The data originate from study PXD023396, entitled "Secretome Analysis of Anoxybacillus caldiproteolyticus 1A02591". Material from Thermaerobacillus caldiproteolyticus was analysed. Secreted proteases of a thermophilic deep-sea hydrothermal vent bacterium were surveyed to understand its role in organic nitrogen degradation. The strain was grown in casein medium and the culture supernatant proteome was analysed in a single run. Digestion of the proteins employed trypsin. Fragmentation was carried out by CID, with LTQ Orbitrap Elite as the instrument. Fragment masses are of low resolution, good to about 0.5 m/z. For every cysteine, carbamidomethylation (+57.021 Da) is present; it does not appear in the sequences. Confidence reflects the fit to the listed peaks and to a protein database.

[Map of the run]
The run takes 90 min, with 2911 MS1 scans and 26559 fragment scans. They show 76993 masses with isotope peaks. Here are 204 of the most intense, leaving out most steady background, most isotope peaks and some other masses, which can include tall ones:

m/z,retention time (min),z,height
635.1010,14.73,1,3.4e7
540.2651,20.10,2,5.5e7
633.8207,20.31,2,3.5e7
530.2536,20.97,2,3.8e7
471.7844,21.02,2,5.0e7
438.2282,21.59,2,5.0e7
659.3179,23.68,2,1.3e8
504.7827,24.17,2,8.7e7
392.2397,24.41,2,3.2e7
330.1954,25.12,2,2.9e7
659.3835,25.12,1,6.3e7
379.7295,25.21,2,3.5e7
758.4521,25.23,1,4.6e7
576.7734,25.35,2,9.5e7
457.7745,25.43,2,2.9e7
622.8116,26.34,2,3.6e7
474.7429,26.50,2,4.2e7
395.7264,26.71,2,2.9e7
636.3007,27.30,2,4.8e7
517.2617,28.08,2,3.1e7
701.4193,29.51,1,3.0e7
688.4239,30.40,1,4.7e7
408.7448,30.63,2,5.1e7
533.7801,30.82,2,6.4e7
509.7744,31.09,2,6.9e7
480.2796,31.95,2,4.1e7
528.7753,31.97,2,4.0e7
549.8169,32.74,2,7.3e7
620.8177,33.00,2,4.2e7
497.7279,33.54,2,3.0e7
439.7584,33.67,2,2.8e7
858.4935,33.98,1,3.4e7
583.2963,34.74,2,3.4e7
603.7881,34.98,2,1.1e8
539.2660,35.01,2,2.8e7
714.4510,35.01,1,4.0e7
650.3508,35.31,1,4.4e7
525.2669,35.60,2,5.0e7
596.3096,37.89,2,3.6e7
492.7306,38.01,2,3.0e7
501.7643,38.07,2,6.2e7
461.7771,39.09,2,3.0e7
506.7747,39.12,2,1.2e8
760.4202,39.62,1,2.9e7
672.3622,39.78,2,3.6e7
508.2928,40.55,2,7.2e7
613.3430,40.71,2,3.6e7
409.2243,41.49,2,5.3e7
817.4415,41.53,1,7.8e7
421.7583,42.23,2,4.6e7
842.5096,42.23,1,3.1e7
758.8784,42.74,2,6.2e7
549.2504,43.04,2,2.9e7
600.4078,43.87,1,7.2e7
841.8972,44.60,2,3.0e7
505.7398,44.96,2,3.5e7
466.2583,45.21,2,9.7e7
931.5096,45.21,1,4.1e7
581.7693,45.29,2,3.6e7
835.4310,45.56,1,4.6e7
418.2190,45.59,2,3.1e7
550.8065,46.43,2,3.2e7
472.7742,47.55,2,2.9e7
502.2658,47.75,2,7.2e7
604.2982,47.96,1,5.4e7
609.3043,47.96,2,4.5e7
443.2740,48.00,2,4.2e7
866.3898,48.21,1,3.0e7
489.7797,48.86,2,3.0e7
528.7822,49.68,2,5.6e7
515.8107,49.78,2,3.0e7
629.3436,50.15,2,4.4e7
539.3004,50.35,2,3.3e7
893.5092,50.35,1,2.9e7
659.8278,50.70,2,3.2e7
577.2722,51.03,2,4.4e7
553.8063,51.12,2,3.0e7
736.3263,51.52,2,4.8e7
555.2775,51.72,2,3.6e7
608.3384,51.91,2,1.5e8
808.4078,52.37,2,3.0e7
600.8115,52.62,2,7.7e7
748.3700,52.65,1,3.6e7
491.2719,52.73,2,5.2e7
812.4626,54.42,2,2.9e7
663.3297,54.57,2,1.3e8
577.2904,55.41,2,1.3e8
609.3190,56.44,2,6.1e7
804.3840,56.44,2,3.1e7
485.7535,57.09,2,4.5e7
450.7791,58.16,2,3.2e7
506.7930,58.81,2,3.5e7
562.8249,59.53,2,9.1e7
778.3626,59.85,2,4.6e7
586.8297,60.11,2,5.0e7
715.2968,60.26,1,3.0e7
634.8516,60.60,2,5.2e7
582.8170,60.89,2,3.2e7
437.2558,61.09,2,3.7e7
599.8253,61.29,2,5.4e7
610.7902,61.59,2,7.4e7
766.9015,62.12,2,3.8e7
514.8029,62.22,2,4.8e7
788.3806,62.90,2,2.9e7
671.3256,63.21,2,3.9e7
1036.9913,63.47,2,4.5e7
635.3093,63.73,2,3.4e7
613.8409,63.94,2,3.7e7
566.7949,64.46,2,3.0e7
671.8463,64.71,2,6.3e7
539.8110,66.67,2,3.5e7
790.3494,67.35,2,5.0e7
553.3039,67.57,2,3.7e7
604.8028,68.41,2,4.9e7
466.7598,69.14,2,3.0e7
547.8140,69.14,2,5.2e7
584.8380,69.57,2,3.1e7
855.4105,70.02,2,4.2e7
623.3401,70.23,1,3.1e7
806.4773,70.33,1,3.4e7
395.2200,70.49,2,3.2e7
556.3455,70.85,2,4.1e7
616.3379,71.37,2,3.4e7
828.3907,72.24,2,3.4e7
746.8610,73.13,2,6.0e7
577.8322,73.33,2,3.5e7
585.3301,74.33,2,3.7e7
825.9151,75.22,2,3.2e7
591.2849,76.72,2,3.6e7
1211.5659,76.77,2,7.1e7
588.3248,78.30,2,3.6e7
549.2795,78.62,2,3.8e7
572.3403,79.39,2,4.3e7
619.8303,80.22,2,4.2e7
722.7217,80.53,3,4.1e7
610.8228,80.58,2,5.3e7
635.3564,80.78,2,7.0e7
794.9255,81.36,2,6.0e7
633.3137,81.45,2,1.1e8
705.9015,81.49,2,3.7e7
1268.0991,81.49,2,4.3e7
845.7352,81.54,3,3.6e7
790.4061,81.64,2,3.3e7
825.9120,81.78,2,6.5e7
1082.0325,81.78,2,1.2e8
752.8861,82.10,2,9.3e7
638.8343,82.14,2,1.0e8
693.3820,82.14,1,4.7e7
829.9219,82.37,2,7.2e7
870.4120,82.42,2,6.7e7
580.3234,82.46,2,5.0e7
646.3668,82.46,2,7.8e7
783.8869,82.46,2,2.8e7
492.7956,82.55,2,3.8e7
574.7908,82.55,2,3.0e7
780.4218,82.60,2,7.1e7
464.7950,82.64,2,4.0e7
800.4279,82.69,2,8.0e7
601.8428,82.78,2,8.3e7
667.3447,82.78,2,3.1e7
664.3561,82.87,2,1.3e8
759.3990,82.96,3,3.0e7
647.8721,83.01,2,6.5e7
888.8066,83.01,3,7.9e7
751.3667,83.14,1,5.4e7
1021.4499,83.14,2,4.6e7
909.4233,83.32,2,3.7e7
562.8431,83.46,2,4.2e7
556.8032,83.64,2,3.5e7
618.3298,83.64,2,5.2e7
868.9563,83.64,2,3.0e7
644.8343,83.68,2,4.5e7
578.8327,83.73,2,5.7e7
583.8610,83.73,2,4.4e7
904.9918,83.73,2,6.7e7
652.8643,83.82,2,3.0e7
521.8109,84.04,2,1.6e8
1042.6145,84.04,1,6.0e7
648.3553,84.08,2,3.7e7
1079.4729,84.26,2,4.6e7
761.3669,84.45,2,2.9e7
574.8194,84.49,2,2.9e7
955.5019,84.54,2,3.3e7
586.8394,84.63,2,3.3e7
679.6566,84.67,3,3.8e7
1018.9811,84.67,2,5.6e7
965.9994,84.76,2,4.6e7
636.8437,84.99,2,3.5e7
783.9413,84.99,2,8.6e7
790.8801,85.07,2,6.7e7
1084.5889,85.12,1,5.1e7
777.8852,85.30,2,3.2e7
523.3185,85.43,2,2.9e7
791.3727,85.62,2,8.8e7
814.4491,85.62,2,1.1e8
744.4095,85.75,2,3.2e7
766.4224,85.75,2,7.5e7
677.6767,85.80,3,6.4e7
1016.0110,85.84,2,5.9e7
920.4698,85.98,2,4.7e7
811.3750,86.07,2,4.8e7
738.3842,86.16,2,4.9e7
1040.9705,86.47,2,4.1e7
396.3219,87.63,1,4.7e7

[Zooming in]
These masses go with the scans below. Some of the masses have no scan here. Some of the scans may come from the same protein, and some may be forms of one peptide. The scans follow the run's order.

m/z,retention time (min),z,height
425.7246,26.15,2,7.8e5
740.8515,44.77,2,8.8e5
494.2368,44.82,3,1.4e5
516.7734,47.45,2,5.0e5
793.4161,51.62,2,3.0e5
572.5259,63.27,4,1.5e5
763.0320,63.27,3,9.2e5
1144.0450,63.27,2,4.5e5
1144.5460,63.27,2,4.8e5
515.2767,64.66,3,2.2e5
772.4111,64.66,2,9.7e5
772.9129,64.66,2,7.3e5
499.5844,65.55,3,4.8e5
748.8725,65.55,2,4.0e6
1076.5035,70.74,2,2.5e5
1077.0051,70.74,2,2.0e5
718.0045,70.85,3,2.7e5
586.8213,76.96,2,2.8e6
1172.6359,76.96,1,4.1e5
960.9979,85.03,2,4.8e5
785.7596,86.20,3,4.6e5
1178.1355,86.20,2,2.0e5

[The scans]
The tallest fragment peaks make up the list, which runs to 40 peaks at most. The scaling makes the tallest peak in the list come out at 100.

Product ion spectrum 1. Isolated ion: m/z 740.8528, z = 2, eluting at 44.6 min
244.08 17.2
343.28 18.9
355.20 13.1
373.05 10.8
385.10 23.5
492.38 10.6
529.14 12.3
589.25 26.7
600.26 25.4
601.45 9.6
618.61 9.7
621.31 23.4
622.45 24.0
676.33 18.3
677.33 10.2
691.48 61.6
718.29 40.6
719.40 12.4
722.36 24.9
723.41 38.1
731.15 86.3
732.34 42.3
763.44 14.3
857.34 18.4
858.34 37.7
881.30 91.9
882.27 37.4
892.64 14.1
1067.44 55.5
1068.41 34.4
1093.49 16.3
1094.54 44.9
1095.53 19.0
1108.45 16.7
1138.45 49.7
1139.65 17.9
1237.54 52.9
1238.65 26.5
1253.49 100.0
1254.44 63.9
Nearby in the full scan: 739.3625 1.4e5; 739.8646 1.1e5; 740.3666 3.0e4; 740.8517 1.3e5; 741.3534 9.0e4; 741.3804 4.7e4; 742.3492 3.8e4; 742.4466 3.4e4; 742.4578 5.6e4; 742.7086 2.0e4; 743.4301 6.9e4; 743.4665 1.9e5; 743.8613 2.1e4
Leading candidate: VKDAWYESEEPK
Confidence: confident, 99%
Annotation:
y10: 1253.49
y7: 881.30
y10+i: 1254.44
y11^2: 691.48
y8: 1067.44
b10: 1237.54
y9: 1138.45
y6: 718.29
y7+i: 882.27
y8+i: 1068.41
y5: 589.25
b10+i: 1238.65
b5: 600.26
b3: 343.28
y2: 244.08
b9: 1108.45
b6: 763.44
y3-H2O: 355.20
y6+i: 719.40
y3: 373.05
b5+i: 601.45

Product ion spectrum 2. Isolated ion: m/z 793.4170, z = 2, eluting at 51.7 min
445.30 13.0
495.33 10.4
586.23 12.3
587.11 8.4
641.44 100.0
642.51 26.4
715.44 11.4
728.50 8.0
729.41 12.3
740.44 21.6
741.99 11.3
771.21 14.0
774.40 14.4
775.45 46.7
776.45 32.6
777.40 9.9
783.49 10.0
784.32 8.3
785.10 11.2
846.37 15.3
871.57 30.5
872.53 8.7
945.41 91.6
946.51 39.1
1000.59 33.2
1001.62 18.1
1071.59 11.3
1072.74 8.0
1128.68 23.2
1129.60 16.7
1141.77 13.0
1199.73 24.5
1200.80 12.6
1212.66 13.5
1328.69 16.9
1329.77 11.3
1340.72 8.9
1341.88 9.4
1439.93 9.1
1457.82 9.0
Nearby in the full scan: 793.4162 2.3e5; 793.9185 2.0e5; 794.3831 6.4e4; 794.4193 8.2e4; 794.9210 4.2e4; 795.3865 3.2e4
Leading candidate: KEEAGAEMVPVAQVK
Confidence: confident, 99%
Annotation:
y6: 641.44
b9: 945.41
b9+i: 946.51
y9: 1000.59
y8: 871.57
y6+i: 642.51
y12: 1199.73
y11: 1128.68
y7: 740.44
y9+i: 1001.62
y13: 1328.69
y11+i: 1129.60
b8: 846.37
b12: 1212.66
y4: 445.30
y12+i: 1200.80
y14^2: 729.41
b6: 586.23
b7: 715.44
y13+i: 1329.77
y10: 1071.59
y14: 1457.82
b13: 1340.72
y8+i: 872.53
y10+i: 1072.74

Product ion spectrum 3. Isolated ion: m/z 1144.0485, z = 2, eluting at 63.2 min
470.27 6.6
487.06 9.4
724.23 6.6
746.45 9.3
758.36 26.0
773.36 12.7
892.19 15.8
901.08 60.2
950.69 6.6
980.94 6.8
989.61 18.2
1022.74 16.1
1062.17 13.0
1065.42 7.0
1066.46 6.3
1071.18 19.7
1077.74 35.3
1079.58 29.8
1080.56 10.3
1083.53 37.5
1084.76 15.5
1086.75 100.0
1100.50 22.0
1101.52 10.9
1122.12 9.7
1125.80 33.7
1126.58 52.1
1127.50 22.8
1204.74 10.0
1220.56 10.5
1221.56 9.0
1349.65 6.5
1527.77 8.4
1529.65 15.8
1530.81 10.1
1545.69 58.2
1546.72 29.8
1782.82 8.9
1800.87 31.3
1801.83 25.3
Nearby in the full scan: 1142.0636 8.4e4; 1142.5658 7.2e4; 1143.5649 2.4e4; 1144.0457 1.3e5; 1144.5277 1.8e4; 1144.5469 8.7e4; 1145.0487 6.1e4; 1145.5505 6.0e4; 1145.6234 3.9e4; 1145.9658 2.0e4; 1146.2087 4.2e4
Leading candidate: DGTNVPGTPPMHPLDRYEYK
Confidence: fairly confident, 90%
Annotation:
y19^2: 1086.75
y15^2: 901.08
y12: 1545.69
y8: 1083.53
y19-H2O^2: 1077.74
y15: 1800.87
y12+i: 1546.72
y5: 758.36
y15+i: 1801.83
b19^2: 1071.18
b18^2: 989.61
b15: 1529.65
y12^2: 773.36
y9: 1220.56
b15+i: 1530.81
b5: 487.06
y9+i: 1221.56
y15-H2O: 1782.82
y12-H2O: 1527.77
y8-H2O: 1065.42
b8-H2O: 724.23
y16^2: 950.69
b5-NH3: 470.27

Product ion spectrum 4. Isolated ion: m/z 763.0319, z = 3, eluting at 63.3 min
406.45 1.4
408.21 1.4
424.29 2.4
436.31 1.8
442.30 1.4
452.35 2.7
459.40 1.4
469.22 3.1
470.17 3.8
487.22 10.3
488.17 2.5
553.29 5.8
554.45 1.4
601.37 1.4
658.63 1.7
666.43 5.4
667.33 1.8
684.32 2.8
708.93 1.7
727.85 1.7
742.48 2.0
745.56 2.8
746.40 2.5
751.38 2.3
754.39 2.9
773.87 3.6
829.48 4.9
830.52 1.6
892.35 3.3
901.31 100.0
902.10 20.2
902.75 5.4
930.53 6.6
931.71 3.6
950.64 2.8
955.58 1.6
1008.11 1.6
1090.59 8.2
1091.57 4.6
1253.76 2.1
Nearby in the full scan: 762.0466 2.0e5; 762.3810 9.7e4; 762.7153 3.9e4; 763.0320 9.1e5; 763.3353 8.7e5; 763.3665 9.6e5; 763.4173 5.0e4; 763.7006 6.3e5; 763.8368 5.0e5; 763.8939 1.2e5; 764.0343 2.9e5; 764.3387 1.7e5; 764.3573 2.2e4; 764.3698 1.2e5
Same neutral mass as scan 3, at another charge and at about the same time. Shared peaks include scan 3's b5, y15^2 and y16^2.
Leading candidate: DGTNVPGTPPMHPLDRYEYK
Confidence: tentative, 60%
Annotation:
y15^2: 901.31
b5: 487.22
b5-NH3: 470.17
y16^2: 950.64
b5+i: 488.17

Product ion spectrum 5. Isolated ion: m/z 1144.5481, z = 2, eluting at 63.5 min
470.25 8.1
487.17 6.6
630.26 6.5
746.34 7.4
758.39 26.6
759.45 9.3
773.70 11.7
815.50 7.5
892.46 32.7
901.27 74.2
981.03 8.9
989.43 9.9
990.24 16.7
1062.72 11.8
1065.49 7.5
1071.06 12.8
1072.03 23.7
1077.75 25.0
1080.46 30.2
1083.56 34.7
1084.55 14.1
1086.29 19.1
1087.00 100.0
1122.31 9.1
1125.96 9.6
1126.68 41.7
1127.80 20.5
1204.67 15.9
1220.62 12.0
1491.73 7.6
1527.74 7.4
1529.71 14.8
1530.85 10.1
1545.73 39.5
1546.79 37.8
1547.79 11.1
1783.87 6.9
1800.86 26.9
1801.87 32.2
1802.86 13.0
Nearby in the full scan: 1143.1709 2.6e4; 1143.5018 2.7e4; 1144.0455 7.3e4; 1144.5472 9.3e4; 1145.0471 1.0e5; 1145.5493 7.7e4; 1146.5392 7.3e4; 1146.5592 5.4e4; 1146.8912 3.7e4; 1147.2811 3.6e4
Leading candidate: DGTNVPGTPPMHPLDRYEYK as its M+1 isotope
Confidence: fairly confident, 90%
Annotation:
y19^2: 1087.00
y15^2: 901.27
y12: 1545.73
y12+i: 1546.79
y8: 1083.56
y15+i: 1801.87
y15: 1800.86
y5: 758.39
y19-H2O^2: 1077.75
b12: 1204.67
b15: 1529.71
y8+i: 1084.55
b19^2: 1071.06
y9: 1220.62
y12^2: 773.70
b15+i: 1530.85
b18^2: 989.43
y5+i: 759.45
b5-NH3: 470.25
y8-H2O: 1065.49
y12-H2O: 1527.74
y15-NH3: 1783.87
b5: 487.17

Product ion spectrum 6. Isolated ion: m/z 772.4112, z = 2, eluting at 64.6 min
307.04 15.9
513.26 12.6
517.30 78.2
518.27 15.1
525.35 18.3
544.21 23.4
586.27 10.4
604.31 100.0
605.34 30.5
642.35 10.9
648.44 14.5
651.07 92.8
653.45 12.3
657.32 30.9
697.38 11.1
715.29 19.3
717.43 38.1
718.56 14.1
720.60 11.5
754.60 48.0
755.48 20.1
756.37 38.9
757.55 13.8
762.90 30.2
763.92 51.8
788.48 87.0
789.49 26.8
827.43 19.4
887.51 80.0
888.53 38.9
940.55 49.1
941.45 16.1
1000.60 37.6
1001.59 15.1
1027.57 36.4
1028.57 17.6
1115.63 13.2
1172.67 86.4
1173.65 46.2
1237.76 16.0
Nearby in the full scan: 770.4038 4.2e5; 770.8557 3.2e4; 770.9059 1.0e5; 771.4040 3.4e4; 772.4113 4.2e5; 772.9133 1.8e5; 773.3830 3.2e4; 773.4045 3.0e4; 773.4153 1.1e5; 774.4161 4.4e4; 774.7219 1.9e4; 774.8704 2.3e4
Leading candidate: NEKGDIVALSPICK
Confidence: confident, 99%
Annotation:
y5: 604.31
y12^2: 651.07
y7: 788.48
y11: 1172.67
y8: 887.51
y4: 517.30
b9: 940.55
y11+i: 1173.65
b7: 756.37
y8+i: 888.53
y6: 717.43
y9: 1000.60
b10: 1027.57
b6: 657.32
y5+i: 605.34
y7+i: 789.49
b5: 544.21
b8: 827.43
y13^2: 715.29
b10+i: 1028.57
b9+i: 941.45
b12: 1237.76
y2: 307.04
y9+i: 1001.59
y4+i: 518.27
y6+i: 718.56
b7+i: 757.55
y10: 1115.63
y5-H2O: 586.27

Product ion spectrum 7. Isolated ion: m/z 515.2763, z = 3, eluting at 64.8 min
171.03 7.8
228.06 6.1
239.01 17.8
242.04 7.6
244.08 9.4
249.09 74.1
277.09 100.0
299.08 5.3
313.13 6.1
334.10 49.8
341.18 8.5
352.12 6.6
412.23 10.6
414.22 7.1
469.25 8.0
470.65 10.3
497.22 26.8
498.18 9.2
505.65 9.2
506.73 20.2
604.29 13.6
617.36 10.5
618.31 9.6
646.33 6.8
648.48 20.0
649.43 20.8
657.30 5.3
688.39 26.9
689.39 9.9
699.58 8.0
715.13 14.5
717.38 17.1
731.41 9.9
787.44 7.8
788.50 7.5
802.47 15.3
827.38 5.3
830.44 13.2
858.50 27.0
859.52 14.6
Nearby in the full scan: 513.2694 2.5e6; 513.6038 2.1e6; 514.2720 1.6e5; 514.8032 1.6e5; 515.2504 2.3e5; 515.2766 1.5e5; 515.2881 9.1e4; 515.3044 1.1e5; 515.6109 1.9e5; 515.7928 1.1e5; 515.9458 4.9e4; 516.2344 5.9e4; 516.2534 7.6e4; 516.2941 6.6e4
The same neutral mass as scan 6, at another charge and at about the same time. Shared peaks include scan 6's b6, b8, y5 and y6.
Leading candidate: NEKGDIVALSPICK
Confidence: fairly confident, 90%
Annotation:
y6: 717.38
y5: 604.29
b4-NH3: 412.23
b9^2: 470.65
b2: 244.08
b13^2: 699.58
b8^2: 414.22
b8: 827.38
b6: 657.30

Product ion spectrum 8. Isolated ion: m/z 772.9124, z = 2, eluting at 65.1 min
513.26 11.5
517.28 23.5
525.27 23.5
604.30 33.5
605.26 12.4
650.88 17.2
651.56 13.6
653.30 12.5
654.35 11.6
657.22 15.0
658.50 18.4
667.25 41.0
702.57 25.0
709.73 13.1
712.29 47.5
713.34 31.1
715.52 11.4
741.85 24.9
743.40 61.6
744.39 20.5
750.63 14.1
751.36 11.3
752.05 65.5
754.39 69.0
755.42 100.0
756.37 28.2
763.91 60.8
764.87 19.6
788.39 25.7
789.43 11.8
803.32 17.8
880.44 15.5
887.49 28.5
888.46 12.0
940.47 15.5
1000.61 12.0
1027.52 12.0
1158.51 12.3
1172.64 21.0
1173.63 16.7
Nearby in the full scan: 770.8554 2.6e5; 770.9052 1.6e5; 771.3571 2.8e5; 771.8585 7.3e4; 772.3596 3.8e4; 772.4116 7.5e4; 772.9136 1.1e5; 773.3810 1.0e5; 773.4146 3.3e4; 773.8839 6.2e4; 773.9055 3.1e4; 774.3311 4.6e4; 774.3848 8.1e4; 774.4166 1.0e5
Leading candidate: NEKGDIVALSPICK as its M+1 isotope
Confidence: confident, 99%
Annotation:
y5: 604.30
y8: 887.49
y7: 788.39
y4: 517.28
y11: 1172.64
y12^2: 650.88
y11+i: 1173.63
b9: 940.47
b6: 657.22
y5+i: 605.26
y9: 1000.61
y8+i: 888.46
b10: 1027.52
y7+i: 789.43
y13^2: 715.52

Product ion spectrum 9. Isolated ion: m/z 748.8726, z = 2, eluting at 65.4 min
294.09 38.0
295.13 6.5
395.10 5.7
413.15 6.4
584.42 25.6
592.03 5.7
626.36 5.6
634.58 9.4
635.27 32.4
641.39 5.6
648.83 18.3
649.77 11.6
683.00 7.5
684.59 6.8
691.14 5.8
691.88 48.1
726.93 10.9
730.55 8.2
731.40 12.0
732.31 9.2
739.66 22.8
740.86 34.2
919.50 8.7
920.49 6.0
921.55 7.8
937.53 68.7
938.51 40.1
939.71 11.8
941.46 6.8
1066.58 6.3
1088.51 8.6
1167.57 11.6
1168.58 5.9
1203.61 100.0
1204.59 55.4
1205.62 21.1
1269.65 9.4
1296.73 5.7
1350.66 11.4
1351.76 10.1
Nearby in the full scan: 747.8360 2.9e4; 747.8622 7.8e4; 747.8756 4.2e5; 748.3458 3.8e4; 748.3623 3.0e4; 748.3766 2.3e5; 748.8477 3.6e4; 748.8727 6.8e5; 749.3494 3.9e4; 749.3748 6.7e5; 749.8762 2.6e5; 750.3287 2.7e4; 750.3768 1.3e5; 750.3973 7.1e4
Leading candidate: DITTEPQRFDFK
Confidence: confident, 99%
Annotation:
b10: 1203.61
y7: 937.53
b10+i: 1204.59
y7+i: 938.51
y2: 294.09
p-NH3^2: 740.86
y10^2: 635.27
y9^2: 584.42
p-H2O^2: 739.66
y9: 1167.57
b11: 1350.66
b11+i: 1351.76
y7-H2O: 919.50
b9: 1088.51
b8: 941.46
b4-H2O: 413.15
y8: 1066.58
y9+i: 1168.58

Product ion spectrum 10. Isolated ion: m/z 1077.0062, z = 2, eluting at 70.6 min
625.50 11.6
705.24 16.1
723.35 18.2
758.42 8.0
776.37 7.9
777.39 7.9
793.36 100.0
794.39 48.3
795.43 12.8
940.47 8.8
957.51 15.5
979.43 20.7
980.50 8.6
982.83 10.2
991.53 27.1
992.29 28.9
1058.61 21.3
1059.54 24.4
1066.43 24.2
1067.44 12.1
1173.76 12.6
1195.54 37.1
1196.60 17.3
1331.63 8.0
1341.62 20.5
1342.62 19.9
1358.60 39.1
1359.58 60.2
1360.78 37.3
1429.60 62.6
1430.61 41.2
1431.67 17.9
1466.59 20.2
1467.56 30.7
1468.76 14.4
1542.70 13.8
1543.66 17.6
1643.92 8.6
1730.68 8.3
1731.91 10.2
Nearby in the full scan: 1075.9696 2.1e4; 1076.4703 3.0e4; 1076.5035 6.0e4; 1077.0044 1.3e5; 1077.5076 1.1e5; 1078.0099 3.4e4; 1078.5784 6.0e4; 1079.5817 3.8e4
Leading candidate: LGHNSTIAYESWPAYDEAK as its M+1 isotope
Confidence: confident, 99%
Annotation:
y7: 793.36
y12: 1429.60
b12: 1359.58
y12+i: 1430.61
y11: 1358.60
b12+i: 1360.78
y10: 1195.54
y17^2: 991.53
y9: 1066.43
y8: 979.43
b12-H2O: 1341.62
b7: 723.35
y10+i: 1196.60
b7-H2O: 705.24
b9: 957.51
y13: 1542.70
b9-NH3: 940.47
y8+i: 980.50
y14: 1643.92
y15: 1730.68
a12: 1331.63

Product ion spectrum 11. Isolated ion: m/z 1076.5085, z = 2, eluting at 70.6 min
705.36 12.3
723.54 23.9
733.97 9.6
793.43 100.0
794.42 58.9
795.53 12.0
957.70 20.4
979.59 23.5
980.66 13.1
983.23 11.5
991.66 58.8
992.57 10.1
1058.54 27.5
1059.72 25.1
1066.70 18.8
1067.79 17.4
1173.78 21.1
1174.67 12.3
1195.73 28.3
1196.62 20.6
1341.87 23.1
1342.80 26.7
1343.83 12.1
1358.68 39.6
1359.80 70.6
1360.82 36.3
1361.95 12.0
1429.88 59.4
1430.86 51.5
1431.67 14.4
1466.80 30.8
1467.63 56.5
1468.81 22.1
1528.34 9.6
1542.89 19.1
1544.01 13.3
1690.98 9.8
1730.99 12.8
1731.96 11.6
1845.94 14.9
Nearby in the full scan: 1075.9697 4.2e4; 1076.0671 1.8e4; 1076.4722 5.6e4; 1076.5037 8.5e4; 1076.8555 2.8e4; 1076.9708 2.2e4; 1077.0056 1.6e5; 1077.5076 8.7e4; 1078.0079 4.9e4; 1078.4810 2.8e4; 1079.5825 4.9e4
Leading candidate: LGHNSTIAYESWPAYDEAK
Confidence: fairly confident, 90%
Annotation:
y7: 793.43
b12: 1359.80
y12: 1429.88
y7+i: 794.42
y17^2: 991.66
y12+i: 1430.86
y11: 1358.68
b12+i: 1360.82
y10: 1195.73
b12-NH3: 1342.80
b7: 723.54
y8: 979.59
b12-H2O or y11-NH3: 1341.87
b11: 1173.78
y10+i: 1196.62
b9: 957.70
y13: 1542.89
y9: 1066.70
y13+i: 1544.01
y8+i: 980.66
y15: 1730.99
b11+i: 1174.67
b7-H2O: 705.36
b12-NH3+i: 1343.83
y15+i: 1731.96
b15: 1690.98

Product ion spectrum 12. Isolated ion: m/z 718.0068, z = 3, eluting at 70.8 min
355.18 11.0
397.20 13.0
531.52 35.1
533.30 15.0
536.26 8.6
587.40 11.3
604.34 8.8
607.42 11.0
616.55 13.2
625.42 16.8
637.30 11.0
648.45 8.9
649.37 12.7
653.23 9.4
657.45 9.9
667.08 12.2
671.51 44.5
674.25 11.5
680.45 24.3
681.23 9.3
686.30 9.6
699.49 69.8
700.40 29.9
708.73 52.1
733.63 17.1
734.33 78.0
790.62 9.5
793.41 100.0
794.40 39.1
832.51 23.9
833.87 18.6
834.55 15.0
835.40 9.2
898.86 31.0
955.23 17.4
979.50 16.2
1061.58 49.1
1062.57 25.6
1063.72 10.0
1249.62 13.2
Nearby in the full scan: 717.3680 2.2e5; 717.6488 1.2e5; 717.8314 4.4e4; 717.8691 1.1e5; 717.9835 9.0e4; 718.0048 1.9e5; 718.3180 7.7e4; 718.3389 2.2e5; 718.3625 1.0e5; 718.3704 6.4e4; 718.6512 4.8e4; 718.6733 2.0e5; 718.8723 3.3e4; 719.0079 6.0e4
Leading candidate: LGHNSTIAYESWPAYDEAK
Confidence: fairly confident, 90%
Annotation:
y7: 793.41
y5: 625.42
y8: 979.50
y7^2: 397.20
b11^2: 587.40

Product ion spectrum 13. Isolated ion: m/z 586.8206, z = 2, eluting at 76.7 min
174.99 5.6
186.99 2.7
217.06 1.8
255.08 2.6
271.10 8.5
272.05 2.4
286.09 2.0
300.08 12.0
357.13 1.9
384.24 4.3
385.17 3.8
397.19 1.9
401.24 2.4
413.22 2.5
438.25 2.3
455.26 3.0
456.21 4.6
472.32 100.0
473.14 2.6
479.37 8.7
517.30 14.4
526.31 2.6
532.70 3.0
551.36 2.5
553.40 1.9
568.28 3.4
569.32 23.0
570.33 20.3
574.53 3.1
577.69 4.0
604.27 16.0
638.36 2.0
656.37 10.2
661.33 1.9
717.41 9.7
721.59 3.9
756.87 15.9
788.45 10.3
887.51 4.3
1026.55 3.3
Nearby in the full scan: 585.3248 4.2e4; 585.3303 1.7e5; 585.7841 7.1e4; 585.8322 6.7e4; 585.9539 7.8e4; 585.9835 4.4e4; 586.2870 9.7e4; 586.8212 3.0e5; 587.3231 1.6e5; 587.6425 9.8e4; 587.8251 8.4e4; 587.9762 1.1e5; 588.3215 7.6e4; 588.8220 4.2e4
Compared with scan 7, the neutral mass is about 371.18 Da lighter. Shared peaks include that scan's y5 and y6. Shifted by that mass: that scan's b6 to 286.09 (b3 here), b8 to 456.21 (b5 here).
Leading candidate: GDIVALSPICK
Confidence: confident, 99%
Annotation:
b6: 569.32
y5: 604.27
y4: 517.30
y7: 788.45
b7: 656.37
y6: 717.41
b5: 456.21
y8: 887.51
b4: 385.17
b10: 1026.55
b6-H2O: 551.36
b5-H2O: 438.25
b7-H2O: 638.36
b3: 286.09

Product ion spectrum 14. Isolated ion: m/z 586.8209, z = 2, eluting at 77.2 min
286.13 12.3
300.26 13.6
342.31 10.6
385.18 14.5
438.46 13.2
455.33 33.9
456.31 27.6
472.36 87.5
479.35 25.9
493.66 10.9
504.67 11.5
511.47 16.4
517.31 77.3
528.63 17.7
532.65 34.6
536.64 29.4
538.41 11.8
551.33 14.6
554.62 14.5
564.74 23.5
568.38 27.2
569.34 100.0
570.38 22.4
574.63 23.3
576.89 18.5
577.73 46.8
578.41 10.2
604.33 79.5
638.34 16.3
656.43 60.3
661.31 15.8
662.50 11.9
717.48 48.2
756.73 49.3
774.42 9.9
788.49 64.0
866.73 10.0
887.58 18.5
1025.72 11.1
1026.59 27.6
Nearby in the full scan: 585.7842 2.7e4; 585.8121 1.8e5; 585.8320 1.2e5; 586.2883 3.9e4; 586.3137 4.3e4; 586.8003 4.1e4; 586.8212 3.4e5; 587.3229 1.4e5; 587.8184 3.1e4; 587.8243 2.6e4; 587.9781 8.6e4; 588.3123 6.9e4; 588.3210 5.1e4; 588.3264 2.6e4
Same precursor as scan 13. The peaks in common include that scan's b6, b7, b10, y4, y5, y6, y7 and y8.
Leading candidate: GDIVALSPICK
Confidence: confident, 99%
Annotation:
b6: 569.34
y5: 604.33
y4: 517.31
y7: 788.49
b7: 656.43
y6: 717.48
p-H2O^2: 577.73
b10: 1026.59
b5: 456.31
b6+i: 570.38
y8: 887.58
b7-H2O: 638.34
b6-H2O: 551.33
b4: 385.18
b3: 286.13

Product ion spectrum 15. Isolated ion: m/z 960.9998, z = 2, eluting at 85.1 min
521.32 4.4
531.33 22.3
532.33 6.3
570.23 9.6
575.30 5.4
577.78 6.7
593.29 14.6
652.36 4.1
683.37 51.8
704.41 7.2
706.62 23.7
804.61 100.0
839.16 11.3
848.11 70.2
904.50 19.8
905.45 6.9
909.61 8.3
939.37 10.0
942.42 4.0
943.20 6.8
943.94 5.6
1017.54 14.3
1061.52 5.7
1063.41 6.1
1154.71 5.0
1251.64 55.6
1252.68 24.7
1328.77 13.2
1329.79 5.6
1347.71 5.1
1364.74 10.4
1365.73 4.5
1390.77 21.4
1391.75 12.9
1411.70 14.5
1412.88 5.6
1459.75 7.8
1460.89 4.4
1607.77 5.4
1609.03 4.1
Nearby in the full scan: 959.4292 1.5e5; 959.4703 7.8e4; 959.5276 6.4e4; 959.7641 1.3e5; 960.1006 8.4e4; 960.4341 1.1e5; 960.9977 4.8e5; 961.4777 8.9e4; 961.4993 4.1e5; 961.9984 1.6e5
Leading candidate: LLSPVCPHIAEELWEK
Confidence: confident, 99%
Annotation:
y13^2: 804.61
y14^2: 848.11
y10: 1251.64
y10+i: 1252.68
y11^2: 706.62
y7 or b8: 904.50
y11: 1411.70
y8 or b9: 1017.54
b12-H2O: 1328.77
y14-H2O^2: 839.16
b13: 1459.75
y5: 704.41
y9^2: 577.78
y11+i: 1412.88
b12-H2O+i: 1329.79
y13: 1607.77
y4: 575.30
y9: 1154.71
b13+i: 1460.89
b6-H2O: 652.36

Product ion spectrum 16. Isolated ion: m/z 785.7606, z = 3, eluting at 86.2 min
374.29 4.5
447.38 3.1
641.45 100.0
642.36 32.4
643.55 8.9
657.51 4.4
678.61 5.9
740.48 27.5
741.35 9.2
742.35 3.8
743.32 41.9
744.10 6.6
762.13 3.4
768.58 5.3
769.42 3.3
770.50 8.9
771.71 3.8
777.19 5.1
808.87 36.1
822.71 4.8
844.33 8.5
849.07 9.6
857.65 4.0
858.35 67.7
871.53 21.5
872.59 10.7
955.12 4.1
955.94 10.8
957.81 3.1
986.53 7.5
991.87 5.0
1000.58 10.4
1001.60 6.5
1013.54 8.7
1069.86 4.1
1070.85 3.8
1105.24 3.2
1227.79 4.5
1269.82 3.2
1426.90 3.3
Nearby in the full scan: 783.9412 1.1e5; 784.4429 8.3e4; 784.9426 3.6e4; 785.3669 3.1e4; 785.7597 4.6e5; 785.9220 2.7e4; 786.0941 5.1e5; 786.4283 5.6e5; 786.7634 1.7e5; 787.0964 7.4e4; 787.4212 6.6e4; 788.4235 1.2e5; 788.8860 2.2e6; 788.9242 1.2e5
Compared with scan 2, the neutral mass is about 769.44 Da heavier. Recurring here: scan 2's y6, y7, y8 and y9.
Leading candidate: FALDPILKEEAGAEMVPVAQVK
Confidence: confident, 99%
Annotation:
y6: 641.45
b16^2: 858.35
b14^2: 743.32
b15^2: 808.87
y6+i: 642.36
y7: 740.48
y8: 871.53
b18^2: 955.94
y8+i: 872.59
y9: 1000.58
b16-H2O^2: 849.07
y7+i: 741.35
b7: 770.50
y9+i: 1001.60
b13^2: 678.61
y3: 374.29
b11: 1227.79
b6: 657.51
y18^2: 955.12
b4: 447.38

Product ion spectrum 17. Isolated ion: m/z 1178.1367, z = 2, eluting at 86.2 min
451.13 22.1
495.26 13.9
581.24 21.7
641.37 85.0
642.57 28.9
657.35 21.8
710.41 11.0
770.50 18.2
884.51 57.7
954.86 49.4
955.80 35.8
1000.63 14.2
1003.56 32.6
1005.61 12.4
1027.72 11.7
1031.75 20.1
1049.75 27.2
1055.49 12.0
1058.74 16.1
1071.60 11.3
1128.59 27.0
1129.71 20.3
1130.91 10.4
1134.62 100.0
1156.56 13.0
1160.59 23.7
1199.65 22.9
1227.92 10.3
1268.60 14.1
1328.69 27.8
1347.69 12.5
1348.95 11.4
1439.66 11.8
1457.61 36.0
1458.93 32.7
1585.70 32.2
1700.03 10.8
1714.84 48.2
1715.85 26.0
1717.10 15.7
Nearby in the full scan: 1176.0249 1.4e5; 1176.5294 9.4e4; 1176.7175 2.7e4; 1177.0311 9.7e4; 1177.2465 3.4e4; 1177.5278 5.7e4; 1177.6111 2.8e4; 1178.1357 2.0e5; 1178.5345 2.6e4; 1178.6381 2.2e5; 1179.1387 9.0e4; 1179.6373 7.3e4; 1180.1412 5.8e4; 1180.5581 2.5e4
Same neutral mass as scan 16, in a different charge state and at about the same time. The peaks in common include that scan's b6, b7, y6, y9 and y18^2.
Leading candidate: FALDPILKEEAGAEMVPVAQVK
Confidence: confident, 99%
Annotation:
y6: 641.37
y18^2: 954.86
b16: 1714.84
y14: 1457.61
y19-H2O^2: 1003.56
y15: 1585.70
y13: 1328.69
y11: 1128.59
b16+i: 1715.85
y12: 1199.65
b6: 657.35
y11+i: 1129.71
b7: 770.50
y9: 1000.63
b10: 1156.56
b20^2: 1055.49
y14-H2O: 1439.66
b9: 1027.72
y10: 1071.60

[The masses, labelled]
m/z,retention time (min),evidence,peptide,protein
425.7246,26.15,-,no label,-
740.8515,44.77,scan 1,VKDAWYESEEPK,Menaquinol:cytochrome c reductase iron-sulfur subunit (A0A7W0BYJ4)
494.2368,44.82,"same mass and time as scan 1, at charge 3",VKDAWYESEEPK,Menaquinol:cytochrome c reductase iron-sulfur subunit (A0A7W0BYJ4)
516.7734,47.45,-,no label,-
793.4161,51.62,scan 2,KEEAGAEMVPVAQVK,Menaquinol:cytochrome c reductase iron-sulfur subunit (A0A7W0BYJ4)
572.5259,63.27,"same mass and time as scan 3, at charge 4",DGTNVPGTPPMHPLDRYEYK,Menaquinol:cytochrome c reductase iron-sulfur subunit (A0A7W0BYJ4)
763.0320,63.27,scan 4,DGTNVPGTPPMHPLDRYEYK (uncertain),"Menaquinol:cytochrome c reductase iron-sulfur subunit (A0A7W0BYJ4), if the peptide is right"
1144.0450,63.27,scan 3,DGTNVPGTPPMHPLDRYEYK,Menaquinol:cytochrome c reductase iron-sulfur subunit (A0A7W0BYJ4)
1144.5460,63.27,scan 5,DGTNVPGTPPMHPLDRYEYK as its M+1 isotope,Menaquinol:cytochrome c reductase iron-sulfur subunit (A0A7W0BYJ4)
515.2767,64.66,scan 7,NEKGDIVALSPICK,Menaquinol:cytochrome c reductase iron-sulfur subunit (A0A7W0BYJ4)
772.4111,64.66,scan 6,NEKGDIVALSPICK,Menaquinol:cytochrome c reductase iron-sulfur subunit (A0A7W0BYJ4)
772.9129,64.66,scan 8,NEKGDIVALSPICK as its M+1 isotope,Menaquinol:cytochrome c reductase iron-sulfur subunit (A0A7W0BYJ4)
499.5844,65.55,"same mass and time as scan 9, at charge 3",DITTEPQRFDFK,Menaquinol:cytochrome c reductase iron-sulfur subunit (A0A7W0BYJ4)
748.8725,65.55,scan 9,DITTEPQRFDFK,Menaquinol:cytochrome c reductase iron-sulfur subunit (A0A7W0BYJ4)
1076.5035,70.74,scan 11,LGHNSTIAYESWPAYDEAK,leuS
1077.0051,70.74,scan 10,LGHNSTIAYESWPAYDEAK as its M+1 isotope,leuS
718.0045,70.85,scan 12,LGHNSTIAYESWPAYDEAK,leuS
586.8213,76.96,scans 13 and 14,GDIVALSPICK,Menaquinol:cytochrome c reductase iron-sulfur subunit (A0A7W0BYJ4)
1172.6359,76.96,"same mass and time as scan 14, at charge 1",GDIVALSPICK,Menaquinol:cytochrome c reductase iron-sulfur subunit (A0A7W0BYJ4)
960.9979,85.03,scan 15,LLSPVCPHIAEELWEK,leuS
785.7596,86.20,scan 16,FALDPILKEEAGAEMVPVAQVK,Menaquinol:cytochrome c reductase iron-sulfur subunit (A0A7W0BYJ4)
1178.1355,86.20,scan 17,FALDPILKEEAGAEMVPVAQVK,Menaquinol:cytochrome c reductase iron-sulfur subunit (A0A7W0BYJ4)

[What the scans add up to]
- Scans 1, 2, 3, 5, 6, 7, 8, 9, 13, 14, 16 and 17: 7 peptides of Menaquinol:cytochrome c reductase iron-sulfur subunit (HNR31_001821, A0A7W0BYJ4, Thermaerobacillus caldiproteolyticus). These scans cover residues 35-68, 71-82, 89-102 and 132-151 of its 168 residues. Scan 4 may belong here too.
- Scans 10, 11, 12 and 15: 2 peptides of Leucine--tRNA ligase (leuS, A0A7W0BWU9, Thermaerobacillus caldiproteolyticus). These scans cover residues 705-739 of its 805 residues.